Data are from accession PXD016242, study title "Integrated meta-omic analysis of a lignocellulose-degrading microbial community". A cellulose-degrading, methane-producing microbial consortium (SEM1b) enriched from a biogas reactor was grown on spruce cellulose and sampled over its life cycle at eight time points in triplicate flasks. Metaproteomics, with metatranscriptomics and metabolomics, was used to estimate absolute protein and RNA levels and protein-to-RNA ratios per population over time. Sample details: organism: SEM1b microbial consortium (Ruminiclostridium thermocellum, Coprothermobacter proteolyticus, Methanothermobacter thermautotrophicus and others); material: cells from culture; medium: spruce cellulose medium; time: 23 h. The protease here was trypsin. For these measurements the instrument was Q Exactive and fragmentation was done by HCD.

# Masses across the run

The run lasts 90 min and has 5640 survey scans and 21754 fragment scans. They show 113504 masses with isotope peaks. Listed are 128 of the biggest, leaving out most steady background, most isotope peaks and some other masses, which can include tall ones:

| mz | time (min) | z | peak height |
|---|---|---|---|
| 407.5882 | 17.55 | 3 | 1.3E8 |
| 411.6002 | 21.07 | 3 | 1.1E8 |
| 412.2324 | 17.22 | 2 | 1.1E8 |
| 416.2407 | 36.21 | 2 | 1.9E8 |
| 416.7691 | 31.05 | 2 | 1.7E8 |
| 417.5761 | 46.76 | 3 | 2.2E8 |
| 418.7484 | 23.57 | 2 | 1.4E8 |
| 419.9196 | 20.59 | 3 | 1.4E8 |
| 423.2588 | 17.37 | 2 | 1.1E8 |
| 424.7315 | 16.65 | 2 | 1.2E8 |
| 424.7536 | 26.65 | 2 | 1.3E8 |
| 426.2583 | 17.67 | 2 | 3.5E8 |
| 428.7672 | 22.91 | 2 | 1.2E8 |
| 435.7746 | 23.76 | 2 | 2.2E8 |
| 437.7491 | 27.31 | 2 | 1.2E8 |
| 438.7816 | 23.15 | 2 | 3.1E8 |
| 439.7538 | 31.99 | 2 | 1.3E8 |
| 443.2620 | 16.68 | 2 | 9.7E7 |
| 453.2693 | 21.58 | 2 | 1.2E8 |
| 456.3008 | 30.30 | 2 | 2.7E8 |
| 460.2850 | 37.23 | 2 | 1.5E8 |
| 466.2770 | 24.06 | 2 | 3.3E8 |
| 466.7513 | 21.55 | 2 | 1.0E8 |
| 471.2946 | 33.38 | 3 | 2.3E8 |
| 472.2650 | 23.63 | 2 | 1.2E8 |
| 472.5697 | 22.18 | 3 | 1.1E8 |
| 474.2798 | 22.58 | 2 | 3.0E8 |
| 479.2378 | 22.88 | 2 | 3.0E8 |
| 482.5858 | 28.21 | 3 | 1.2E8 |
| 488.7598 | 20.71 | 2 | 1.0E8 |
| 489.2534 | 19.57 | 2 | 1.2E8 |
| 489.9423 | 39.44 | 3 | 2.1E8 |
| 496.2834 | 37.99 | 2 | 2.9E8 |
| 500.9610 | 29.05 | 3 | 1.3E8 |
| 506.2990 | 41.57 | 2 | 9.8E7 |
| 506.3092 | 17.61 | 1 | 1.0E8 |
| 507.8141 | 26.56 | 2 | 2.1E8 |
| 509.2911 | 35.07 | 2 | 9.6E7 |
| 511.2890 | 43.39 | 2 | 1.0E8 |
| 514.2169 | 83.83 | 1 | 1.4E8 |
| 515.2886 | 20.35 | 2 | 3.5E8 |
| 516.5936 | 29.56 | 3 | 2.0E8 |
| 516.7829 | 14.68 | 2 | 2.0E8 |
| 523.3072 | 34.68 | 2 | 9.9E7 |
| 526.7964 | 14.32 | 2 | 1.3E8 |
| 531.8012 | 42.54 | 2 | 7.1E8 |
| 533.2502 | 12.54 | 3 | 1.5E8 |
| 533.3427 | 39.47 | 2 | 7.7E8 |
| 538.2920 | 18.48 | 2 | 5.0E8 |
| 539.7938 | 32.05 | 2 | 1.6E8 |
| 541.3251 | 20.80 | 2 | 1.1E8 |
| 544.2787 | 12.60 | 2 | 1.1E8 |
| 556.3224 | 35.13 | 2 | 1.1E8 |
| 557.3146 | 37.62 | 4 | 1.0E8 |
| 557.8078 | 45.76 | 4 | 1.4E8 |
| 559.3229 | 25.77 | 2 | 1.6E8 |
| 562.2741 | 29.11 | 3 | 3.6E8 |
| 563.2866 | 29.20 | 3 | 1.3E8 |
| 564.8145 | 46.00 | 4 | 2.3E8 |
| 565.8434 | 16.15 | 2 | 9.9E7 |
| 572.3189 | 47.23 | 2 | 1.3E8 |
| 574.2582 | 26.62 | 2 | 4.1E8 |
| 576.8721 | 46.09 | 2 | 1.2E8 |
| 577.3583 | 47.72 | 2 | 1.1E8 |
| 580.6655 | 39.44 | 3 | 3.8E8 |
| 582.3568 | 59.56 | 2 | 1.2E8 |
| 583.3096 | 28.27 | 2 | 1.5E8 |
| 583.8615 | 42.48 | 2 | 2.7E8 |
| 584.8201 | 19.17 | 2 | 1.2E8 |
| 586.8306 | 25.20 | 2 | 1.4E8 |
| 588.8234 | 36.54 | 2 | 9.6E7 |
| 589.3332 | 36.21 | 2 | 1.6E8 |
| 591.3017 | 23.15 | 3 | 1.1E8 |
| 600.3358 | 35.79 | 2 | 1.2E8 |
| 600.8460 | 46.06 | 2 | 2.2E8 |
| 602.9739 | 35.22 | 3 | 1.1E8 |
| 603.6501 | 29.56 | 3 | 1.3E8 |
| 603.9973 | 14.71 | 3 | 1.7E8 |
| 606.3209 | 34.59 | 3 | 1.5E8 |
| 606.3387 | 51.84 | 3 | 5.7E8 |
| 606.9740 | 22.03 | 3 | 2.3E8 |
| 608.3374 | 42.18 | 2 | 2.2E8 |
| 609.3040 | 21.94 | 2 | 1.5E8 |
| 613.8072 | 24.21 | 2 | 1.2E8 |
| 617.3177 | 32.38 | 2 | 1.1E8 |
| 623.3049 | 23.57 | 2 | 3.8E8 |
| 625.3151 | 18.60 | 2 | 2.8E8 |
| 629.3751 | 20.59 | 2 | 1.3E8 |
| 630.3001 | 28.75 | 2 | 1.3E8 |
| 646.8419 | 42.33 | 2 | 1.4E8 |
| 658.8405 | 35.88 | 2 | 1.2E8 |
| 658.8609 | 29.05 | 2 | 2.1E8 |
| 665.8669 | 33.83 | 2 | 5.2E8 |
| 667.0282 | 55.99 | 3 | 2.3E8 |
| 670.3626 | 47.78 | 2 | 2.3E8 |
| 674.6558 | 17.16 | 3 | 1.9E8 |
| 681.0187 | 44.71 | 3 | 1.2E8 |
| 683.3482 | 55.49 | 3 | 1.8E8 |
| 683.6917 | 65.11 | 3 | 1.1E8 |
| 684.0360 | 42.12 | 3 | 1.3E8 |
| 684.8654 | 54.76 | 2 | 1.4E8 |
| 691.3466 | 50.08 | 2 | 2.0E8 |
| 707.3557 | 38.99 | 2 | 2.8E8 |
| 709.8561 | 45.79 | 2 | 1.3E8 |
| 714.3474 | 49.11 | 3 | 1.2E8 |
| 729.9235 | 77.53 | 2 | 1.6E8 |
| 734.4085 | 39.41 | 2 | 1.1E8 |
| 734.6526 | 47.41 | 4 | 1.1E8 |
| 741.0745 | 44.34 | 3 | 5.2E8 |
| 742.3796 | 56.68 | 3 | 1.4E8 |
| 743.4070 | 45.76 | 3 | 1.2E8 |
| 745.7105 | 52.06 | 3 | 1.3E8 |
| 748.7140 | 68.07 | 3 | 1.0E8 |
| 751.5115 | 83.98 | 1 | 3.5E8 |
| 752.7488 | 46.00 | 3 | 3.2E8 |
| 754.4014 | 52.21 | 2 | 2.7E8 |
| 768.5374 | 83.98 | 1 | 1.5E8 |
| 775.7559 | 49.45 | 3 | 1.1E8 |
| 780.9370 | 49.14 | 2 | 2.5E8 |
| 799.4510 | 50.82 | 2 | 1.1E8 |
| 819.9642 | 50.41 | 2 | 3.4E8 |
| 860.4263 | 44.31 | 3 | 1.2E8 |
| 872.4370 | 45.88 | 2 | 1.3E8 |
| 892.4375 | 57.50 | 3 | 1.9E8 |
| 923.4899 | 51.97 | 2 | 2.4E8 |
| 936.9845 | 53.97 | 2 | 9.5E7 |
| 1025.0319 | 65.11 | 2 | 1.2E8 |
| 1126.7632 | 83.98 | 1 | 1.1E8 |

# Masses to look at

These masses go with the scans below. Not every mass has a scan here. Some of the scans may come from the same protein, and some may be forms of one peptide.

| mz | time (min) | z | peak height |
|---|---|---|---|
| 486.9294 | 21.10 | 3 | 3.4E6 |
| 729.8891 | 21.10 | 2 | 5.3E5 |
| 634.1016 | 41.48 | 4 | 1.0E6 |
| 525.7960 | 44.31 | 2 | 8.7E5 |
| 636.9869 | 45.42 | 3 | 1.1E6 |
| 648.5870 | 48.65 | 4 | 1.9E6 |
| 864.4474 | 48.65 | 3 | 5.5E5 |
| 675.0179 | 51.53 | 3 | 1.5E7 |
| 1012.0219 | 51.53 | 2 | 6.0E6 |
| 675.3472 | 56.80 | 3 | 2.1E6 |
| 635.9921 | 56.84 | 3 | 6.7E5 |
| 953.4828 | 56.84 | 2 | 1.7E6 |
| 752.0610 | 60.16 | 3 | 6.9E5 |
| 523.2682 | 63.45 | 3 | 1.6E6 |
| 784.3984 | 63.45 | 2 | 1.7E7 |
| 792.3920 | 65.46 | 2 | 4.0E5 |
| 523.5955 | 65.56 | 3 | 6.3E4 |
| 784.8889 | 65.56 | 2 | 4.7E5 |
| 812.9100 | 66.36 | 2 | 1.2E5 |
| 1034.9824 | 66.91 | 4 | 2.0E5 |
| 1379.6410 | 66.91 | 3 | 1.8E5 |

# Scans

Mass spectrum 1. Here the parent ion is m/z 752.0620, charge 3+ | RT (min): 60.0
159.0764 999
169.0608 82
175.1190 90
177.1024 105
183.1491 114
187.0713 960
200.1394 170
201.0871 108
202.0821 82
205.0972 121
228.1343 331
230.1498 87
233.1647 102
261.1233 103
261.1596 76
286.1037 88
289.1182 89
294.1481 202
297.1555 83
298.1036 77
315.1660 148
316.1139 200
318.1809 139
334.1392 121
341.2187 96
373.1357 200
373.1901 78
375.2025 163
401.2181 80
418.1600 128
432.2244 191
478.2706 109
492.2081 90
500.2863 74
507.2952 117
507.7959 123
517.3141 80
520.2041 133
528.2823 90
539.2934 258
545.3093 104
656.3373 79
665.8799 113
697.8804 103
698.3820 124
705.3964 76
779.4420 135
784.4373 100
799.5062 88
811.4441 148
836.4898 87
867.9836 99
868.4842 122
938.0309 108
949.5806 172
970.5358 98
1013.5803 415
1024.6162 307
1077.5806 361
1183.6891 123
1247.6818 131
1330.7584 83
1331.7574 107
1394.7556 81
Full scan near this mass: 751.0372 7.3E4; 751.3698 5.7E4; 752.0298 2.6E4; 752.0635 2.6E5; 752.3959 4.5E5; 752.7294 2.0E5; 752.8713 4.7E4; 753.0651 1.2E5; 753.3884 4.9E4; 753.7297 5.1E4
Ranked matches:
  DAEGFINLFGLPM[+15.9949]KVQALM[+15.9949]K 0.99
Source protein: Argininosuccinate synthase (argG, A3DBU1, Acetivibrio thermocellus)
Assignments: 159.0764 [a2]; 169.0608 [b2-18]; 177.1024 [int. GF-28]; 187.0713 [b2]; 200.1394 [int. IN-28]; 201.0871 [int. AE]; 205.0972 [int. GF]; 228.1343 [int. IN]; 230.1498 [y2-64]; 233.1647 [int. FI-28]; 261.1596 [int. FI]; 294.1481 [y2]; 298.1036 [b3-18]; 316.1139 [b3]; 318.1809 [int. GFI]; 334.1392 [int. EGF]; 341.2187 [int. INL]; 373.1357 [b4]; 373.1901 [int. PM[+15.9949]K]; 375.2025 [int. FIN]; 432.2244 [int. GFIN]; 478.2706 [y4]; 492.2081 [a5]; 507.2952 [y9-64(2+)]; 507.7959 [y9-64(2+)+i]; 520.2041 [b5]; 539.2934 [y9(2+)]; 665.8799 [y12-64(2+)]; 697.8804 [y12(2+)]; 698.3820 [y12(2+)+i]; 705.3964 [y6]; 779.4420 [y14-64(2+)]; 811.4441 [y14(2+)]; 867.9836 [y15(2+)]; 868.4842 [y15(2+)+i]; 1013.5803 [y9-64]; 1077.5806 [y9]; 1183.6891 [y11-64]; 1247.6818 [y11]; 1330.7584 [y12-64]; 1331.7574 [y12-64+i]; 1394.7556 [y12]

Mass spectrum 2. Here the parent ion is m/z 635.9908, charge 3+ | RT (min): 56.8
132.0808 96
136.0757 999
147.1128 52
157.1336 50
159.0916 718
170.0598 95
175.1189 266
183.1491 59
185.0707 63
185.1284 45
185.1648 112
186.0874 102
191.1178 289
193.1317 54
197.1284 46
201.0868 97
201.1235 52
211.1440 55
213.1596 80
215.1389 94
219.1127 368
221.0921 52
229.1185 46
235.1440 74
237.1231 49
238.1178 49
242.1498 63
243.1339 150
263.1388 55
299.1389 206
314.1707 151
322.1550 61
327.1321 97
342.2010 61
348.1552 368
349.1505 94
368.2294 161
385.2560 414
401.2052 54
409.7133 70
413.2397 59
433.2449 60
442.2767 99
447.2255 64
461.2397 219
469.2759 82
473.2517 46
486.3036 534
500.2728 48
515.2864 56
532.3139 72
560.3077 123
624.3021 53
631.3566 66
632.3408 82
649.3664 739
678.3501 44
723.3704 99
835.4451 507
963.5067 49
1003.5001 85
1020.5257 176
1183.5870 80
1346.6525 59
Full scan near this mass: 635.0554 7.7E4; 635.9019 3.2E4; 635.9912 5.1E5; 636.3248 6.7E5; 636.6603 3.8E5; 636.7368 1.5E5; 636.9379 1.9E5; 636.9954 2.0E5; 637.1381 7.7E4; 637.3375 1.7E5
Ranked matches:
  FAELVYYGQWYTPLR 0.99
Source protein: Argininosuccinate synthase (argG, A3DBU1, Acetivibrio thermocellus)
Assignments: 136.0757 [Imm-Y]; 159.0916 [Imm-W]; 175.1189 [y1]; 183.1491 [int. PL-28]; 185.1648 [int. LV-28]; 186.0874 [int. GQ]; 191.1178 [a2]; 193.1317 [y3(2+)]; 201.0868 [int. AE]; 211.1440 [int. PL]; 213.1596 [int. LV]; 215.1389 [int. EL-28]; 219.1127 [b2]; 221.0921 [int. YG]; 235.1440 [y4-17(2+)]; 243.1339 [int. EL]; 263.1388 [int. VY]; 299.1389 [int. YY-28]; 314.1707 [int. AEL]; 327.1321 [int. YY]; 342.2010 [int. ELV]; 348.1552 [b3]; 349.1505 [int. YGQ]; 368.2294 [y3-17]; 385.2560 [y3]; 409.7133 [y6-17(2+)]; 413.2397 [int. AELV]; 433.2449 [a4]; 461.2397 [b4]; 469.2759 [y4-17]; 473.2517 [y7-18(2+)]; 486.3036 [y4]; 532.3139 [a5]; 560.3077 [b5]; 631.3566 [y5-18]; 632.3408 [y5-17]; 649.3664 [y5]; 723.3704 [b6]; 835.4451 [y6]; 963.5067 [y7]; 1003.5001 [y8-17]; 1020.5257 [y8]; 1183.5870 [y9]; 1346.6525 [y10]

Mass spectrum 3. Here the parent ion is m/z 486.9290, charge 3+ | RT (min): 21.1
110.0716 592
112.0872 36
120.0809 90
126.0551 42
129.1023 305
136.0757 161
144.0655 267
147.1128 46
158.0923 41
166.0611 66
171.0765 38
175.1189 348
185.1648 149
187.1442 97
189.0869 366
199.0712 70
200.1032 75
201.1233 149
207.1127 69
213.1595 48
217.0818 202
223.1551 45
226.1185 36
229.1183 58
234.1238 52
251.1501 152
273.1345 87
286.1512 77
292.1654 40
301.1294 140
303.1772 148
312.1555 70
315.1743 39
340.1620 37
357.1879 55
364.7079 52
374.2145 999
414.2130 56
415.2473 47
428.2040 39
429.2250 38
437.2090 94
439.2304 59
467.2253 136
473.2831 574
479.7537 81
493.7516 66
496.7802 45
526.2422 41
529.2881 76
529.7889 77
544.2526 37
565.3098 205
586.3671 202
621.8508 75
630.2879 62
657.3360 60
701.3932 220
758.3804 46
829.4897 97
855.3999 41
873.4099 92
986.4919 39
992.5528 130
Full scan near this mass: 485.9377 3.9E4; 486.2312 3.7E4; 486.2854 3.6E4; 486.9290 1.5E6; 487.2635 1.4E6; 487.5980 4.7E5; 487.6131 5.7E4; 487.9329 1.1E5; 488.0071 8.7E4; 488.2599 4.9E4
Ranked matches:
  DTLHYKDLVAQR 0.99
Source protein: Argininosuccinate synthase (argG, A3DBU1, Acetivibrio thermocellus)
Assignments: 110.0716 [Imm-H]; 112.0872 [Imm-R-17]; 136.0757 [Imm-Y]; 158.0923 [y1-17]; 175.1189 [y1]; 185.1648 [int. LV-28]; 189.0869 [a2]; 199.0712 [b2-18]; 200.1032 [int. AQ]; 201.1233 [int. DL-28]; 213.1595 [int. LV]; 217.0818 [b2]; 223.1551 [int. LH-28]; 229.1183 [int. DL]; 251.1501 [int. LH]; 273.1345 [int. HY-28]; 286.1512 [y2-17]; 292.1654 [int. YK]; 301.1294 [int. HY]; 303.1772 [y2]; 312.1555 [b3-18]; 357.1879 [y3-17]; 374.2145 [y3]; 414.2130 [int. LHY]; 415.2473 [y7(2+)]; 428.2040 [b7-18(2+)]; 429.2250 [int. HYK]; 437.2090 [b7(2+)]; 439.2304 [a4]; 467.2253 [b4]; 473.2831 [y4]; 493.7516 [b8(2+)]; 496.7802 [y8(2+)]; 544.2526 [int. HYKD]; 565.3098 [y9(2+)]; 586.3671 [y5]; 621.8508 [y10(2+)]; 630.2879 [b5]; 701.3932 [y6]; 758.3804 [b6]; 829.4897 [y7]; 855.3999 [b7-18]; 873.4099 [b7]; 986.4919 [b8]; 992.5528 [y8]

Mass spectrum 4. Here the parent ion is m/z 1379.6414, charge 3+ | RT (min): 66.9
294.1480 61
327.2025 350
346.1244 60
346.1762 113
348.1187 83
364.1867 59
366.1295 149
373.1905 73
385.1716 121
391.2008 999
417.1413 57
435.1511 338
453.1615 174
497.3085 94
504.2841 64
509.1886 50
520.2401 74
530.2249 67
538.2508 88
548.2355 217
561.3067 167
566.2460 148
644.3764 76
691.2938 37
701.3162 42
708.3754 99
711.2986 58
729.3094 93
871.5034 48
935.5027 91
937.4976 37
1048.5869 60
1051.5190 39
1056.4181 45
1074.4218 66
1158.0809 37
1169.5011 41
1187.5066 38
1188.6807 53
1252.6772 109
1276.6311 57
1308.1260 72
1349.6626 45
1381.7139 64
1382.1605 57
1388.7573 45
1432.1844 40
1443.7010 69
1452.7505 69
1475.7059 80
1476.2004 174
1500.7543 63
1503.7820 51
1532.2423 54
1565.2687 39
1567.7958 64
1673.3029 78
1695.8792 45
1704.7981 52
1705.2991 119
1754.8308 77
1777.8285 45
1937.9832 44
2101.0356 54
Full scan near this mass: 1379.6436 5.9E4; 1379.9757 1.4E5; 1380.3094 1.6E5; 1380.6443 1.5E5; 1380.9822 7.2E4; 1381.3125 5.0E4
Ranked matches:
  SDYSLYSEELSTFGEDNVYNQKDAEGFINLFGLPM[+15.9949]K 0.99
Source protein: Argininosuccinate synthase (argG, A3DBU1, Acetivibrio thermocellus)
Assignments: 294.1480 [y2]; 327.2025 [y3-64]; 346.1244 [int. SEE]; 346.1762 [y6-17(2+)]; 348.1187 [b3-18]; 364.1867 [int. YSL]; 366.1295 [b3]; 373.1905 [y3-18]; 391.2008 [y3]; 435.1511 [b4-18]; 453.1615 [b4]; 497.3085 [y5-64]; 504.2841 [y4]; 509.1886 [int. YSEE]; 538.2508 [a5]; 548.2355 [b5-18]; 561.3067 [y5]; 566.2460 [b5]; 644.3764 [y6-64]; 701.3162 [a6]; 708.3754 [y6]; 711.2986 [b6-18]; 729.3094 [b6]; 871.5034 [y8-64]; 935.5027 [y8]; 1048.5869 [y9]; 1056.4181 [b9-18]; 1074.4218 [b9]; 1169.5011 [b10-18]; 1187.5066 [b10]; 1188.6807 [y11-64]; 1252.6772 [y11]; 1308.1260 [y23(2+)]; 1381.7139 [y12]; 1388.7573 [y13-64]; 1432.1844 [y25(2+)]; 1443.7010 [y26-64(2+)]; 1452.7505 [y13]; 1475.7059 [y26(2+)]; 1476.2004 [y26(2+)+i]; 1503.7820 [y14-64]; 1532.2423 [y27(2+)]; 1567.7958 [y14]; 1695.8792 [y15]; 1704.7981 [y30(2+)]; 1705.2991 [y30(2+)+i]; 1777.8285 [y31-17(2+)]; 1937.9832 [y17]; 2101.0356 [y18]

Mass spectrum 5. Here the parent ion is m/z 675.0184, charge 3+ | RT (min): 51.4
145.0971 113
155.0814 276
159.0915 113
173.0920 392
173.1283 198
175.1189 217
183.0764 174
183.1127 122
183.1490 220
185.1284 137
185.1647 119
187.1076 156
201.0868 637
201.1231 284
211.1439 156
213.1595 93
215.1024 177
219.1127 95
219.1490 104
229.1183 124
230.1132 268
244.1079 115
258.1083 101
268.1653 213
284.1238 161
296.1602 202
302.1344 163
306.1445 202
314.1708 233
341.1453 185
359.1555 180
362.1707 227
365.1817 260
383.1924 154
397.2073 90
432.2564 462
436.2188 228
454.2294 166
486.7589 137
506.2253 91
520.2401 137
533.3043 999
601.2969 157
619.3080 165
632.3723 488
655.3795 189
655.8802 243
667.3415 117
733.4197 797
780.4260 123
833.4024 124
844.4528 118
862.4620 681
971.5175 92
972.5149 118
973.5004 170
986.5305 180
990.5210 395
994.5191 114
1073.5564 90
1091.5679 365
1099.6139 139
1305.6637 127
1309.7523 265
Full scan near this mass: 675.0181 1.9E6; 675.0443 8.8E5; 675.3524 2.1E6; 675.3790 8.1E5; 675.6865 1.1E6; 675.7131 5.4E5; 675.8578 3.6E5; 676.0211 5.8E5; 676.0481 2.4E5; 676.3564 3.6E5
Ranked matches:
  EAISAFVDVTQETVTGTVR 0.99
Source protein: Argininosuccinate synthase (argG, A3DBU1, Acetivibrio thermocellus)
Assignments: 173.0920 [a2]; 173.1283 [int. IS-28]; 175.1189 [y1]; 183.0764 [b2-18]; 183.1127 [int. IS-18]; 185.1284 [int. AI]; 187.1076 [int. VD-28]; 201.0868 [b2]; 201.1231 [int. IS]; 215.1024 [int. VD]; 219.1127 [int. AF]; 230.1132 [int. TQ]; 258.1083 [int. QE]; 296.1602 [b3-18]; 306.1445 [int. SAF]; 314.1708 [b3]; 341.1453 [int. TQE-18]; 359.1555 [int. TQE]; 362.1707 [int. FVD]; 383.1924 [b4-18]; 432.2564 [y4]; 454.2294 [b5-18]; 486.7589 [y9-18(2+)]; 533.3043 [y5]; 601.2969 [b6-18]; 619.3080 [b6]; 632.3723 [y6]; 733.4197 [y7]; 833.4024 [b8]; 844.4528 [y8-18]; 862.4620 [y8]; 972.5149 [y9-18]; 973.5004 [y9-17]; 990.5210 [y9]; 1073.5564 [y10-18]; 1091.5679 [y10]; 1305.6637 [y12]

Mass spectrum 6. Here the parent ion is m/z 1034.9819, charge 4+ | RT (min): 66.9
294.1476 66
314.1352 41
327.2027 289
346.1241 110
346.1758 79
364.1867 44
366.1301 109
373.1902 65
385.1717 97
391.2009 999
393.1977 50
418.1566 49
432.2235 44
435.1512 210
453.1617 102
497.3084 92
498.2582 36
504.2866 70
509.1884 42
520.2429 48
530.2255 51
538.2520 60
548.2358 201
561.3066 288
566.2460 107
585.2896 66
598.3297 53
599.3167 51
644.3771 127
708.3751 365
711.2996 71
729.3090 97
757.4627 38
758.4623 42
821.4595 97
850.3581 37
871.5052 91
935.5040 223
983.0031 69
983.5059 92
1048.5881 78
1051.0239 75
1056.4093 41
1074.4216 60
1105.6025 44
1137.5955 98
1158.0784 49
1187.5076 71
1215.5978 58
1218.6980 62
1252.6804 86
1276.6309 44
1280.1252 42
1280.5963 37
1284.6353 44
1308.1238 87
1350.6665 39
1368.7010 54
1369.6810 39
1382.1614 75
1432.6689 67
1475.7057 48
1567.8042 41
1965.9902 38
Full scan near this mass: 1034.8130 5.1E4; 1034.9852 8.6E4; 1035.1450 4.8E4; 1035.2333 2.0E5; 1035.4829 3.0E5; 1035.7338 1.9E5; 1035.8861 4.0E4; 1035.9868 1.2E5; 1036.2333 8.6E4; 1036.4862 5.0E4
The same neutral mass as scan 4, in a different charge state and at about the same time. The peaks in common include scan 4's y4, y5, y6, y8, y9, y11, y23(2+) and y26(2+).
Ranked matches:
  SDYSLYSEELSTFGEDNVYNQKDAEGFINLFGLPM[+15.9949]K 0.99
Source protein: Argininosuccinate synthase (argG, A3DBU1, Acetivibrio thermocellus)
Assignments: 294.1476 [y2]; 327.2027 [y3-64]; 346.1241 [int. SEE]; 346.1758 [y6-17(2+)]; 364.1867 [int. YSL]; 366.1301 [b3]; 373.1902 [y3-18]; 391.2009 [y3]; 432.2235 [int. GFIN]; 435.1512 [b4-18]; 453.1617 [b4]; 497.3084 [y5-64]; 504.2866 [y4]; 509.1884 [int. YSEE]; 538.2520 [a5]; 548.2358 [b5-18]; 561.3066 [y5]; 566.2460 [b5]; 598.3297 [y10(2+)]; 644.3771 [y6-64]; 708.3751 [y6]; 711.2996 [b6-18]; 729.3090 [b6]; 757.4627 [y7-64]; 821.4595 [y7]; 871.5052 [y8-64]; 935.5040 [y8]; 1048.5881 [y9]; 1051.0239 [y18(2+)]; 1056.4093 [b9-18]; 1074.4216 [b9]; 1187.5076 [b10]; 1252.6804 [y11]; 1308.1238 [y23(2+)]; 1475.7057 [y26(2+)]

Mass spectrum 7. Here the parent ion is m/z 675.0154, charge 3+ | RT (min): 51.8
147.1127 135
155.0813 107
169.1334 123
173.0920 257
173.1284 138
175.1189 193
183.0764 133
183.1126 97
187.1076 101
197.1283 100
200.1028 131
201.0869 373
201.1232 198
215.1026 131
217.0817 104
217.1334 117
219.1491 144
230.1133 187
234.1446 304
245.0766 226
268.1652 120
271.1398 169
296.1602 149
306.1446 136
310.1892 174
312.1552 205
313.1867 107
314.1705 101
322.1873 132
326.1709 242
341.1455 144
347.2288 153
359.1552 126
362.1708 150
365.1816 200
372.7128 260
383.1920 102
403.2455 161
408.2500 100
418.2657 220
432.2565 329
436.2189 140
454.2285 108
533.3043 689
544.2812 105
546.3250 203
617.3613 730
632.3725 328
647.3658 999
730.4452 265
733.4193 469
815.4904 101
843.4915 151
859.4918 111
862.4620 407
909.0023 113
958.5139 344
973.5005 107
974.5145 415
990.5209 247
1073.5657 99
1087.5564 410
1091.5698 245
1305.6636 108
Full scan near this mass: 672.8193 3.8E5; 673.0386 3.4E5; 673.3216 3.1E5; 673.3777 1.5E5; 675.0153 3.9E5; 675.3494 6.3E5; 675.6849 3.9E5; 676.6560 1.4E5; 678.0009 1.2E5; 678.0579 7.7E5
Same precursor as scan 5 and at about the same time. The peaks in common include that scan's y4, y5, y6, y7, y8, y9, y10 and y12.
Ranked matches:
  EAISAFVDVTQETVTGTVR 0.99
Source protein: Argininosuccinate synthase (argG, A3DBU1, Acetivibrio thermocellus)
Assignments: 173.0920 [a2]; 175.1189 [y1]; 183.0764 [b2-18]; 201.0869 [b2]; 296.1602 [b3-18]; 306.1446 [int. SAF]; 314.1705 [b3]; 341.1455 [int. TQE-18]; 359.1552 [int. TQE]; 362.1708 [int. FVD]; 383.1920 [b4-18]; 432.2565 [y4]; 454.2285 [b5-18]; 533.3043 [y5]; 632.3725 [y6]; 733.4193 [y7]; 862.4620 [y8]; 973.5005 [y9-17]; 990.5209 [y9]; 1073.5657 [y10-18]; 1091.5698 [y10]; 1305.6636 [y12]

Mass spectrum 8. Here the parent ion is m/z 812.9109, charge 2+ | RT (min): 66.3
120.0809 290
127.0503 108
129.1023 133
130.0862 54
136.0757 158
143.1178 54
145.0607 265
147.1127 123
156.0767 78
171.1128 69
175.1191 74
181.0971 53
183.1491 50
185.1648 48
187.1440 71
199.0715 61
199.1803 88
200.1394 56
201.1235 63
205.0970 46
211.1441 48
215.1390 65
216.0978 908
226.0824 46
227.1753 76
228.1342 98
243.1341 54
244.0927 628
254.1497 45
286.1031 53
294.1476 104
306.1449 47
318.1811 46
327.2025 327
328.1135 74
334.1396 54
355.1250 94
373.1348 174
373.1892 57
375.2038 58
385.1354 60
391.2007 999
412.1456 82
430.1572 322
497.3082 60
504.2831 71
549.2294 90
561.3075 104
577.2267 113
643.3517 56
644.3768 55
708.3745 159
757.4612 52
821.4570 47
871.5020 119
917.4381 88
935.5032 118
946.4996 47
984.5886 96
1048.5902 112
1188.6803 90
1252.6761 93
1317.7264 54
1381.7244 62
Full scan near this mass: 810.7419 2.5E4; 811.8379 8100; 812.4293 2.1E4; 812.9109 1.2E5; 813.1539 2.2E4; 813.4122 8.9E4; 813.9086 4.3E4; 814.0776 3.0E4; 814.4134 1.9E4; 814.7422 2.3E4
Against scan 6, this peptide measures about 2512.09 Da lighter. Recurring here: that scan's y3, y4, y5, y6, y7, y8, y9 and y11.
Ranked matches:
  [+57.0215]-DAEGFINLFGLPM[+15.9949]K 0.55
  D[+57.0215]AEGFINLFGLPM[+15.9949]K 0.10
Source protein: Argininosuccinate synthase (argG, A3DBU1, Acetivibrio thermocellus), if the peptide is right
Assignments for the first candidate: 120.0809 [Imm-F]; 129.1023 [y1-18]; 130.0862 [y1-17]; 143.1178 [int. GL-28]; 145.0607 [a1]; 147.1127 [y1]; 171.1128 [int. GL]; 183.1491 [int. LP-28]; 200.1394 [int. IN-28]; 205.0970 [int. GF]; 211.1441 [int. LP]; 216.0978 [a2]; 226.0824 [b2-18]; 228.1342 [int. IN]; 244.0927 [b2]; 294.1476 [y2]; 318.1811 [int. GFI]; 327.2025 [y3-64]; 334.1396 [int. EGF]; 355.1250 [b3-18]; 373.1348 [b3]; 373.1892 [y3-18]; 375.2038 [int. FIN]; 391.2007 [y3]; 412.1456 [b4-18]; 430.1572 [b4]; 497.3082 [y5-64]; 504.2831 [y4]; 549.2294 [a5]; 561.3075 [y5]; 577.2267 [b5]; 644.3768 [y6-64]; 708.3745 [y6]; 757.4612 [y7-64]; 821.4570 [y7]; 871.5020 [y8-64]; 917.4381 [b8]; 935.5032 [y8]; 984.5886 [y9-64]; 1048.5902 [y9]; 1188.6803 [y11-64]; 1252.6761 [y11]; 1317.7264 [y12-64]; 1381.7244 [y12]

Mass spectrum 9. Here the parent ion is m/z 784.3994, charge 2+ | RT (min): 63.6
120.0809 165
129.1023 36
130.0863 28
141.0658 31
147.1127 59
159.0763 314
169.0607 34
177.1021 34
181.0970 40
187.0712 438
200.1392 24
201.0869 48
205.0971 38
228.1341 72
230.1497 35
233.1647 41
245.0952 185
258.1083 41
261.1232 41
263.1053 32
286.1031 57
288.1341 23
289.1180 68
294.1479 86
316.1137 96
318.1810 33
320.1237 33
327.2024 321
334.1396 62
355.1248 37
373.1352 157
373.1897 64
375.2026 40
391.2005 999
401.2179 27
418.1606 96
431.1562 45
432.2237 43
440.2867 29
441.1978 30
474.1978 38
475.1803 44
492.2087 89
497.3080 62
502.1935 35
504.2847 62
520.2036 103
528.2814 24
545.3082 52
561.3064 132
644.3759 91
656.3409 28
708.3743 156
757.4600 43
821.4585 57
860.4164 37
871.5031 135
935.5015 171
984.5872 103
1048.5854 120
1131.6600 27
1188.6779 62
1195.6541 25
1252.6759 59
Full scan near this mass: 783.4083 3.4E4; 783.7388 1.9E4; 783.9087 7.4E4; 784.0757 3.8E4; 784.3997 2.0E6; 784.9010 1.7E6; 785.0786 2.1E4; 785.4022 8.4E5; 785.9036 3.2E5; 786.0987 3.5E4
Relative to scan 1, the neutral mass is about 686.38 Da lighter. Recurring here: that scan's b2, b3, b4, b5 and y2. Shifted by that mass: that scan's y9 to 391.2005 (y3 here), y11 to 561.3064 (y5 here), y12 to 708.3743 (y6 here).
Ranked matches:
  DAEGFINLFGLPM[+15.9949]K 0.99
Source protein: Argininosuccinate synthase (argG, A3DBU1, Acetivibrio thermocellus)
Assignments: 120.0809 [Imm-F]; 129.1023 [y1-18]; 130.0863 [y1-17]; 147.1127 [y1]; 159.0763 [a2]; 169.0607 [b2-18]; 177.1021 [int. GF-28]; 187.0712 [b2]; 200.1392 [int. IN-28]; 201.0869 [int. AE]; 205.0971 [int. GF]; 228.1341 [int. IN]; 230.1497 [y2-64]; 245.0952 [int. PM[+15.9949]]; 258.1083 [int. AEG]; 294.1479 [y2]; 316.1137 [b3]; 318.1810 [int. GFI]; 327.2024 [y3-64]; 334.1396 [int. EGF]; 355.1248 [b4-18]; 373.1352 [b4]; 373.1897 [y3-18]; 375.2026 [int. FIN]; 391.2005 [y3]; 432.2237 [int. GFIN]; 440.2867 [y4-64]; 492.2087 [a5]; 497.3080 [y5-64]; 502.1935 [b5-18]; 504.2847 [y4]; 520.2036 [b5]; 561.3064 [y5]; 644.3759 [y6-64]; 708.3743 [y6]; 757.4600 [y7-64]; 821.4585 [y7]; 860.4164 [b8]; 871.5031 [y8-64]; 935.5015 [y8]; 984.5872 [y9-64]; 1048.5854 [y9]; 1131.6600 [y10-64]; 1188.6779 [y11-64]; 1195.6541 [y10]; 1252.6759 [y11]

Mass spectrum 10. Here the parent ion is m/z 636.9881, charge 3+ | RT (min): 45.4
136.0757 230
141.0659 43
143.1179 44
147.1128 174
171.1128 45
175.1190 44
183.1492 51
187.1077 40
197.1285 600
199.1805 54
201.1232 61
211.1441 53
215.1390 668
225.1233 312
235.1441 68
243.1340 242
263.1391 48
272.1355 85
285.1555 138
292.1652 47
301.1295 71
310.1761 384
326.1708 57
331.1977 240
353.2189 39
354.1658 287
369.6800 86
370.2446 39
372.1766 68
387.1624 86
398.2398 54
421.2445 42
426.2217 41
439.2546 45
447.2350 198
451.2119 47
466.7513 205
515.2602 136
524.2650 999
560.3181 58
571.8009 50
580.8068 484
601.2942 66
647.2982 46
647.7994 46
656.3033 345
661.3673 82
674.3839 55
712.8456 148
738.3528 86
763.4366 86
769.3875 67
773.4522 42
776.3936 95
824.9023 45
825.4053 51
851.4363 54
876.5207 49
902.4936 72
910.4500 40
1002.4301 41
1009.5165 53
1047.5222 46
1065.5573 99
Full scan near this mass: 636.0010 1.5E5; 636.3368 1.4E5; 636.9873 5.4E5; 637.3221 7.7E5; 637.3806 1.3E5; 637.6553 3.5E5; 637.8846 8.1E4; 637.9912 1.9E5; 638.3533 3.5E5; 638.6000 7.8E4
Ranked matches:
  ELELLC[+47.9847]LDRDTLHYK 0.90
Source protein: Argininosuccinate synthase (argG, A3DBU1, Acetivibrio thermocellus)
Assignments: 136.0757 [Imm-Y]; 147.1128 [y1]; 215.1390 [a2]; 225.1233 [b2-18]; 243.1340 [b2]; 272.1355 [int. DR]; 292.1652 [y2-18]; 301.1295 [int. HY]; 310.1761 [y2]; 354.1658 [b3-18]; 372.1766 [b3]; 387.1624 [int. DRD]; 447.2350 [y3]; 466.7513 [y7(2+)]; 515.2602 [y8-18(2+)]; 524.2650 [y8(2+)]; 560.3181 [y4]; 571.8009 [y9-18(2+)]; 580.8068 [y9(2+)]; 647.2982 [y10-18(2+)]; 647.7994 [y10-18(2+)+i]; 656.3033 [y10(2+)]; 661.3673 [y5]; 712.8456 [y11(2+)]; 769.3875 [y12(2+)]; 776.3936 [y6]; 824.9023 [y13-18(2+)]; 825.4053 [y13-18(2+)+i]; 1047.5222 [y8]

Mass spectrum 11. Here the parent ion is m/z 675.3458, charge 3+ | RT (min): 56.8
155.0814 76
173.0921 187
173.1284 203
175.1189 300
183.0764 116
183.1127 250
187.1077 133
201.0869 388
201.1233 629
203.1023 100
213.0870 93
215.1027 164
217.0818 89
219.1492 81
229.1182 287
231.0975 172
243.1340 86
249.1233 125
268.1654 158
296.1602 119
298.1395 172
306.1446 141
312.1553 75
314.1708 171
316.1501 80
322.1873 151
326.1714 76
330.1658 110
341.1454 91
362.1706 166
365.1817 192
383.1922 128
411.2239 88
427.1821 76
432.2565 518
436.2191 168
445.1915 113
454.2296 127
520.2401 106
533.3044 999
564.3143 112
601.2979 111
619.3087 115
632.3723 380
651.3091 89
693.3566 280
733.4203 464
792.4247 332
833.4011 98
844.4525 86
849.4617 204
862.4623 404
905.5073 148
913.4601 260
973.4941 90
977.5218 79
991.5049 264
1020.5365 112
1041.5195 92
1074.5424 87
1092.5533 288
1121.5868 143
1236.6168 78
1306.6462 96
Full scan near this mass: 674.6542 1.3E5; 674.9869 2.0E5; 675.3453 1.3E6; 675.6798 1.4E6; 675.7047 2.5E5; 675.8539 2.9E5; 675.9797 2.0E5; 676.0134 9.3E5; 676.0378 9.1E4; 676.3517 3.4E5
Against scan 5, the neutral mass is about 0.98 Da heavier. The peaks in common include that scan's b6, b8, y1, y4, y5, y6, y7 and y8. Shifted by that mass: that scan's y9 to 991.5049, y10 to 1092.5533, y12 to 1306.6462.
Ranked matches:
  EAISAFVDVTQ[+0.9840]ETVTGTVR 0.99
Source protein: Argininosuccinate synthase (argG, A3DBU1, Acetivibrio thermocellus)
Assignments: 173.0921 [a2]; 173.1284 [int. IS-28]; 175.1189 [y1]; 183.0764 [b2-18]; 183.1127 [int. IS-18]; 187.1077 [int. VD-28]; 201.0869 [b2]; 201.1233 [int. IS]; 203.1023 [int. TQ[+0.9840]-28]; 213.0870 [int. TQ[+0.9840]-18]; 215.1027 [int. VD]; 231.0975 [int. TQ[+0.9840]]; 296.1602 [b3-18]; 298.1395 [int. DVT-18]; 306.1446 [int. SAF]; 312.1553 [int. VTQ[+0.9840]-18]; 314.1708 [b3]; 316.1501 [int. DVT]; 330.1658 [int. VTQ[+0.9840]]; 362.1706 [int. FVD]; 383.1922 [b4-18]; 432.2565 [y4]; 445.1915 [int. DVTQ[+0.9840]]; 454.2296 [b5-18]; 533.3044 [y5]; 601.2979 [b6-18]; 619.3087 [b6]; 632.3723 [y6]; 733.4203 [y7]; 833.4011 [b8]; 844.4525 [y8-18]; 862.4623 [y8]; 973.4941 [y9-18]; 991.5049 [y9]; 1074.5424 [y10-18]; 1092.5533 [y10]; 1306.6462 [y12]

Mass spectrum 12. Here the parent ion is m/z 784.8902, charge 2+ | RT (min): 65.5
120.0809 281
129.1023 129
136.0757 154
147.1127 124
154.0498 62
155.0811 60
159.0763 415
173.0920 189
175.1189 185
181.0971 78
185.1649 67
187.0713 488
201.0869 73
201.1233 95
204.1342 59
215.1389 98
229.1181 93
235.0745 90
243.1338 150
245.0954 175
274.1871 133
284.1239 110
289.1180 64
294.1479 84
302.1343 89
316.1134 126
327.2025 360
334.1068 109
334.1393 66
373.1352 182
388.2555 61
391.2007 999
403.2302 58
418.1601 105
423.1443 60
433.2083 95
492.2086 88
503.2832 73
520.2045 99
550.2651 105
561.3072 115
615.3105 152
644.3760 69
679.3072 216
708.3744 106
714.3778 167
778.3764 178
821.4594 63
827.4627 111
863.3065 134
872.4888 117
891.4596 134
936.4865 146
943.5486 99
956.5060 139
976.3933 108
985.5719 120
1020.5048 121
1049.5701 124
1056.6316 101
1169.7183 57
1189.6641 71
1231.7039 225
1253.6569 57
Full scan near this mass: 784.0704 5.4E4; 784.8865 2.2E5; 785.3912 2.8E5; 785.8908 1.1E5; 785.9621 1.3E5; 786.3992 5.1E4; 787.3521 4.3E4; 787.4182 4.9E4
Against scan 9, this peptide measures about 0.98 Da heavier. The peaks in common include scan 9's b4, b5, y1, y2, y3, y5, y6 and y7. Shifted by that mass: that scan's y8 to 936.4865, y9 to 1049.5701, y11 to 1253.6569.
Ranked matches:
  DAEGFIN[+0.9840]LFGLPM[+15.9949]K 0.99
Source protein: Argininosuccinate synthase (argG, A3DBU1, Acetivibrio thermocellus)
Assignments: 120.0809 [Imm-F]; 129.1023 [y1-18]; 147.1127 [y1]; 159.0763 [a2]; 187.0713 [b2]; 294.1479 [y2]; 316.1134 [b3]; 327.2025 [y3-64]; 334.1393 [int. EGF]; 373.1352 [b4]; 391.2007 [y3]; 433.2083 [int. GFIN[+0.9840]]; 492.2086 [a5]; 520.2045 [b5]; 561.3072 [y5]; 644.3760 [y6-64]; 708.3744 [y6]; 821.4594 [y7]; 872.4888 [y8-64]; 936.4865 [y8]; 985.5719 [y9-64]; 1049.5701 [y9]; 1189.6641 [y11-64]; 1253.6569 [y11]

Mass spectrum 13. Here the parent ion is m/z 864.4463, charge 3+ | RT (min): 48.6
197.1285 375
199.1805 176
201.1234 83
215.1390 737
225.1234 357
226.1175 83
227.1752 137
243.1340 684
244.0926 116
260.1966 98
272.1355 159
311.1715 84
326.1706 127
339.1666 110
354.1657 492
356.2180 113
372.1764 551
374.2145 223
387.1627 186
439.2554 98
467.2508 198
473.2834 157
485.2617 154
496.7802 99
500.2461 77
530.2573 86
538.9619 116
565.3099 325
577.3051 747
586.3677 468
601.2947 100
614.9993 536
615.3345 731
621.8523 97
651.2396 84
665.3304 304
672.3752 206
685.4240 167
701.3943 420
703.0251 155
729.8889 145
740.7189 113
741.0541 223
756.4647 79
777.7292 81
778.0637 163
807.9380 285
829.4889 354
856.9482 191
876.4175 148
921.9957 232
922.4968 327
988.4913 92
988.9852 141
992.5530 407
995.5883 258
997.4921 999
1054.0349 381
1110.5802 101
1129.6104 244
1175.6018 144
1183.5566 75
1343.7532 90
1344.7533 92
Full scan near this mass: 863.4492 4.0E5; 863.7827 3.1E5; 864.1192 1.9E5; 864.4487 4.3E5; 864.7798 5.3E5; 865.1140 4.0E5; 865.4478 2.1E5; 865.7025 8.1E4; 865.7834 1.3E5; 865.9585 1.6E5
Relative to scan 10, the neutral mass is about 682.37 Da heavier. Shared peaks include that scan's b2 and b3. Shifted by that mass, divided by the ion's charge: that scan's y1 to 829.4889 (y7 here), y2 to 992.5530 (y8 here), y3 to 1129.6104 (y9 here), y5 to 1343.7532 (y11 here), y7(2+) to 807.9380 (y13(2+) here).
Ranked matches:
  ELELLC[+47.9847]LDRDTLHYKDLVAQR 0.90
Source protein: Argininosuccinate synthase (argG, A3DBU1, Acetivibrio thermocellus)
Assignments: 199.1805 [int. LL-28]; 215.1390 [a2]; 225.1234 [b2-18]; 227.1752 [int. LL]; 243.1340 [b2]; 272.1355 [int. DR]; 354.1657 [b3-18]; 356.2180 [int. LEL]; 372.1764 [b3]; 374.2145 [y3]; 387.1627 [int. DRD]; 467.2508 [b4-18]; 473.2834 [y4]; 485.2617 [b4]; 496.7802 [y8(2+)]; 500.2461 [int. LDRD]; 565.3099 [y9(2+)]; 586.3677 [y5]; 621.8523 [y10(2+)]; 672.3752 [y11(2+)]; 701.3943 [y6]; 729.8889 [y12(2+)]; 740.7189 [y18(3+)]; 741.0541 [y18(3+)+i]; 807.9380 [y13(2+)]; 829.4889 [y7]; 856.9482 [y14-17(2+)]; 921.9957 [y15(2+)]; 922.4968 [y15(2+)+i]; 988.4913 [y16-18(2+)]; 988.9852 [y16-17(2+)]; 992.5530 [y8]; 997.4921 [y16(2+)]; 1054.0349 [y17(2+)]; 1110.5802 [y18(2+)]; 1129.6104 [y9]; 1343.7532 [y11]; 1344.7533 [y11+i]

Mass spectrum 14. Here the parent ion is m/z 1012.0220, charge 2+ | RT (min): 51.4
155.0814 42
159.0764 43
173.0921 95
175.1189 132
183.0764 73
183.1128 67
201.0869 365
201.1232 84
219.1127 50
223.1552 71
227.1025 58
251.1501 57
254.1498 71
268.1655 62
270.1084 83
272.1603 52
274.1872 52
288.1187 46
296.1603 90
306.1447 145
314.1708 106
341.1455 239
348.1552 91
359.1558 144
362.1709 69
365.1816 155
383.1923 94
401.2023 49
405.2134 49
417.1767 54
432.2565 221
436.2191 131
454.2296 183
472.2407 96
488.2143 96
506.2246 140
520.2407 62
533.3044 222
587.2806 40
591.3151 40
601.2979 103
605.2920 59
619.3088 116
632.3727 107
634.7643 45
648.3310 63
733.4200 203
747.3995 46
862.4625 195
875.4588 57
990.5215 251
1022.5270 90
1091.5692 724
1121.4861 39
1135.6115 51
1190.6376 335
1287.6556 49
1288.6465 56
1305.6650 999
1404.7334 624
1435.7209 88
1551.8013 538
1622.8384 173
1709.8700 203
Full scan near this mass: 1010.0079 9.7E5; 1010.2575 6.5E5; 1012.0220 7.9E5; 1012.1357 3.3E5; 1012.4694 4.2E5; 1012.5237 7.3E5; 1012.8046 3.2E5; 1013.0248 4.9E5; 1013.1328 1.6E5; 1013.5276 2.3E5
The same neutral mass as scan 5, at another charge and at about the same time. Shared peaks include scan 5's y4, y5, y6, y7, y8, y9, y10 and y12.
Ranked matches:
  EAISAFVDVTQETVTGTVR 0.99
Source protein: Argininosuccinate synthase (argG, A3DBU1, Acetivibrio thermocellus)
Assignments: 159.0764 [int. SA]; 173.0921 [a2]; 175.1189 [y1]; 183.0764 [b2-18]; 183.1128 [int. IS-18]; 201.0869 [b2]; 201.1232 [int. IS]; 219.1127 [int. AF]; 254.1498 [int. AIS-18]; 272.1603 [int. AIS]; 274.1872 [y2]; 296.1603 [b3-18]; 306.1447 [int. SAF]; 314.1708 [b3]; 341.1455 [int. TQE-18]; 359.1558 [int. TQE]; 362.1709 [int. FVD]; 383.1923 [b4-18]; 401.2023 [b4]; 405.2134 [int. SAFV]; 432.2565 [y4]; 454.2296 [b5-18]; 472.2407 [b5]; 533.3044 [y5]; 591.3151 [a6]; 601.2979 [b6-18]; 619.3088 [b6]; 632.3727 [y6]; 733.4200 [y7]; 862.4625 [y8]; 990.5215 [y9]; 1091.5692 [y10]; 1190.6376 [y11]; 1287.6556 [y12-18]; 1288.6465 [y12-17]; 1305.6650 [y12]; 1404.7334 [y13]; 1551.8013 [y14]; 1622.8384 [y15]; 1709.8700 [y16]

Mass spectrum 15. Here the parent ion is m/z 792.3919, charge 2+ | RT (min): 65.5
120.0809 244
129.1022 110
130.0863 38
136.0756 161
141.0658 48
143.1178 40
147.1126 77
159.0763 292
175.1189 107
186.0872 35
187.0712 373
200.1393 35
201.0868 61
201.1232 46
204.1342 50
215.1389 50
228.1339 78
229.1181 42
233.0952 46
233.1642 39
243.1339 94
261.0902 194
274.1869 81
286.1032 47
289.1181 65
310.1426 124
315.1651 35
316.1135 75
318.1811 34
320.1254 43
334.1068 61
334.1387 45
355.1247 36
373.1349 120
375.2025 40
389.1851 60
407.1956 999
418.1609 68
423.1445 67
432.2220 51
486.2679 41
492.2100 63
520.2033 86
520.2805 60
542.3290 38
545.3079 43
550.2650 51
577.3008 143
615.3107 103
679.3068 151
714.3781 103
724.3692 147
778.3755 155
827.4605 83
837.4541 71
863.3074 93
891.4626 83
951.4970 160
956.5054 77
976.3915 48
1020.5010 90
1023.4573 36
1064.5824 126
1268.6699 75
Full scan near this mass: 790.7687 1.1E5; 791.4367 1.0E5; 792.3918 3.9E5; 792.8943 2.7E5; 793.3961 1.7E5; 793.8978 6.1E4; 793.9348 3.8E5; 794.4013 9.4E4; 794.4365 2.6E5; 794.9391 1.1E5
Against scan 9, this peptide measures about 15.98 Da heavier. Shared peaks include that scan's b2, b3, b4, b5 and y1. Shifted by that mass: that scan's y3 to 407.1956, y4 to 520.2805, y5 to 577.3008, y6 to 724.3692, y7 to 837.4541.
Ranked matches:
  DAEGFINLFGLPM[+31.9898]K 0.90
Source protein: Argininosuccinate synthase (argG, A3DBU1, Acetivibrio thermocellus)
Assignments: 120.0809 [Imm-F]; 129.1022 [y1-18]; 130.0863 [y1-17]; 147.1126 [y1]; 159.0763 [a2]; 187.0712 [b2]; 200.1393 [int. IN-28]; 201.0868 [int. AE]; 228.1339 [int. IN]; 233.0952 [int. PM[+31.9898]-28]; 261.0902 [int. PM[+31.9898]]; 310.1426 [y2]; 316.1135 [b3]; 318.1811 [int. GFI]; 334.1387 [int. EGF]; 355.1247 [b4-18]; 373.1349 [b4]; 375.2025 [int. FIN]; 389.1851 [y3-18]; 407.1956 [y3]; 432.2220 [int. GFIN]; 492.2100 [a5]; 520.2033 [b5]; 520.2805 [y4]; 577.3008 [y5]; 724.3692 [y6]; 837.4541 [y7]; 951.4970 [y8]; 1064.5824 [y9]; 1268.6699 [y11]

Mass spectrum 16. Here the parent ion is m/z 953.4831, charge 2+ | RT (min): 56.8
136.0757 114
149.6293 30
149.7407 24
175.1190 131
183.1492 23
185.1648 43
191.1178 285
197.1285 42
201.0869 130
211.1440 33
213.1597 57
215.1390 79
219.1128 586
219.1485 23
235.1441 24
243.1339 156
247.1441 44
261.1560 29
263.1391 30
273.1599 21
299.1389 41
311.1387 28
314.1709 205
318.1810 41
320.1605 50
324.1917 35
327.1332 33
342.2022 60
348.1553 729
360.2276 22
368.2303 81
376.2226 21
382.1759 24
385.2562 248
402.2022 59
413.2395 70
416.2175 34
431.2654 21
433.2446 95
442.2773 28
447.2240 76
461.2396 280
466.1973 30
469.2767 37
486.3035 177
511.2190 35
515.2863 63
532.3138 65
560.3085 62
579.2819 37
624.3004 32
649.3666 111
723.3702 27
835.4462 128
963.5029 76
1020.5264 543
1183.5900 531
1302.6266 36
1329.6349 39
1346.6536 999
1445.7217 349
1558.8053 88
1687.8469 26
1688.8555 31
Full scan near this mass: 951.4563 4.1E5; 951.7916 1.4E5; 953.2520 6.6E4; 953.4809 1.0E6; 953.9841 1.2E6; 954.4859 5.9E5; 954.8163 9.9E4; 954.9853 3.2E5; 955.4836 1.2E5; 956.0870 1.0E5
Same neutral mass as scan 2, at another charge and at about the same time. Shared peaks include scan 2's y3, y4, y5, y6, y7, y8, y9 and y10.
Ranked matches:
  FAELVYYGQWYTPLR 0.99
Source protein: Argininosuccinate synthase (argG, A3DBU1, Acetivibrio thermocellus)
Assignments: 136.0757 [Imm-Y]; 175.1190 [y1]; 183.1492 [int. PL-28]; 185.1648 [int. LV-28]; 191.1178 [a2]; 201.0869 [int. AE]; 211.1440 [int. PL]; 213.1597 [int. LV]; 215.1390 [int. EL-28]; 219.1128 [b2]; 235.1441 [int. VY-28]; 243.1339 [int. EL]; 263.1391 [int. VY]; 299.1389 [int. YY-28]; 314.1709 [int. AEL]; 320.1605 [a3]; 324.1917 [int. ELV-18]; 327.1332 [int. YY]; 342.2022 [int. ELV]; 348.1553 [b3]; 368.2303 [y3-17]; 376.2226 [int. LVY]; 385.2562 [y3]; 413.2395 [int. AELV]; 433.2446 [a4]; 461.2396 [b4]; 469.2767 [y4-17]; 486.3035 [y4]; 532.3138 [a5]; 560.3085 [b5]; 649.3666 [y5]; 723.3702 [b6]; 835.4462 [y6]; 963.5029 [y7]; 1020.5264 [y8]; 1183.5900 [y9]; 1329.6349 [y10-17]; 1346.6536 [y10]; 1445.7217 [y11]; 1558.8053 [y12]; 1687.8469 [y13]; 1688.8555 [y13+i]

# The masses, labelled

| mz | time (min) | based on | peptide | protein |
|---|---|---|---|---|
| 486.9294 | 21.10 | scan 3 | DTLHYKDLVAQR | argG |
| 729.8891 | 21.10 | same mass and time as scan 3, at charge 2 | DTLHYKDLVAQR | argG |
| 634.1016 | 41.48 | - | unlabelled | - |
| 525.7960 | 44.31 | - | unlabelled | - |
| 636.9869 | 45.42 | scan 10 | ELELLC[+47.9847]LDRDTLHYK | argG |
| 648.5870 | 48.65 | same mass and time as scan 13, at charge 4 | ELELLC[+47.9847]LDRDTLHYKDLVAQR | argG |
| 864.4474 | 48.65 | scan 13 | ELELLC[+47.9847]LDRDTLHYKDLVAQR | argG |
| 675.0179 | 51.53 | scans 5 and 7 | EAISAFVDVTQETVTGTVR | argG |
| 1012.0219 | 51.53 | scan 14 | EAISAFVDVTQETVTGTVR | argG |
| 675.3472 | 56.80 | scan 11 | EAISAFVDVTQ[+0.9840]ETVTGTVR | argG |
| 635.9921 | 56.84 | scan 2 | FAELVYYGQWYTPLR | argG |
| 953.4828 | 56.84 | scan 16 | FAELVYYGQWYTPLR | argG |
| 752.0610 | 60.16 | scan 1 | DAEGFINLFGLPM[+15.9949]KVQALM[+15.9949]K | argG |
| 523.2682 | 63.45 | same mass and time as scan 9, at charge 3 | DAEGFINLFGLPM[+15.9949]K | argG |
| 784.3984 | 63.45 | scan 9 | DAEGFINLFGLPM[+15.9949]K | argG |
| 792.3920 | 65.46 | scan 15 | DAEGFINLFGLPM[+31.9898]K | argG |
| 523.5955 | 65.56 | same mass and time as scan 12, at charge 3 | DAEGFIN[+0.9840]LFGLPM[+15.9949]K | argG |
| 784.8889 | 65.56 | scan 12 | DAEGFIN[+0.9840]LFGLPM[+15.9949]K | argG |
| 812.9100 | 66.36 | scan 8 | [+57.0215]-DAEGFINLFGLPM[+15.9949]K (uncertain) | argG, if the peptide is right |
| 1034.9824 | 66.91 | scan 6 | SDYSLYSEELSTFGEDNVYNQKDAEGFINLFGLPM[+15.9949]K | argG |
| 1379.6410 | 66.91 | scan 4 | SDYSLYSEELSTFGEDNVYNQKDAEGFINLFGLPM[+15.9949]K | argG |

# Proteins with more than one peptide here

- Scans 1, 2, 3, 4, 5, 6, 7, 9, 10, 11, 12, 13, 14, 15 and 16: 8 peptides of Argininosuccinate synthase (argG, A3DBU1, Acetivibrio thermocellus). These scans cover residues 289-343 and 358-399 of its 405 residues. Scan 8 may belong here too.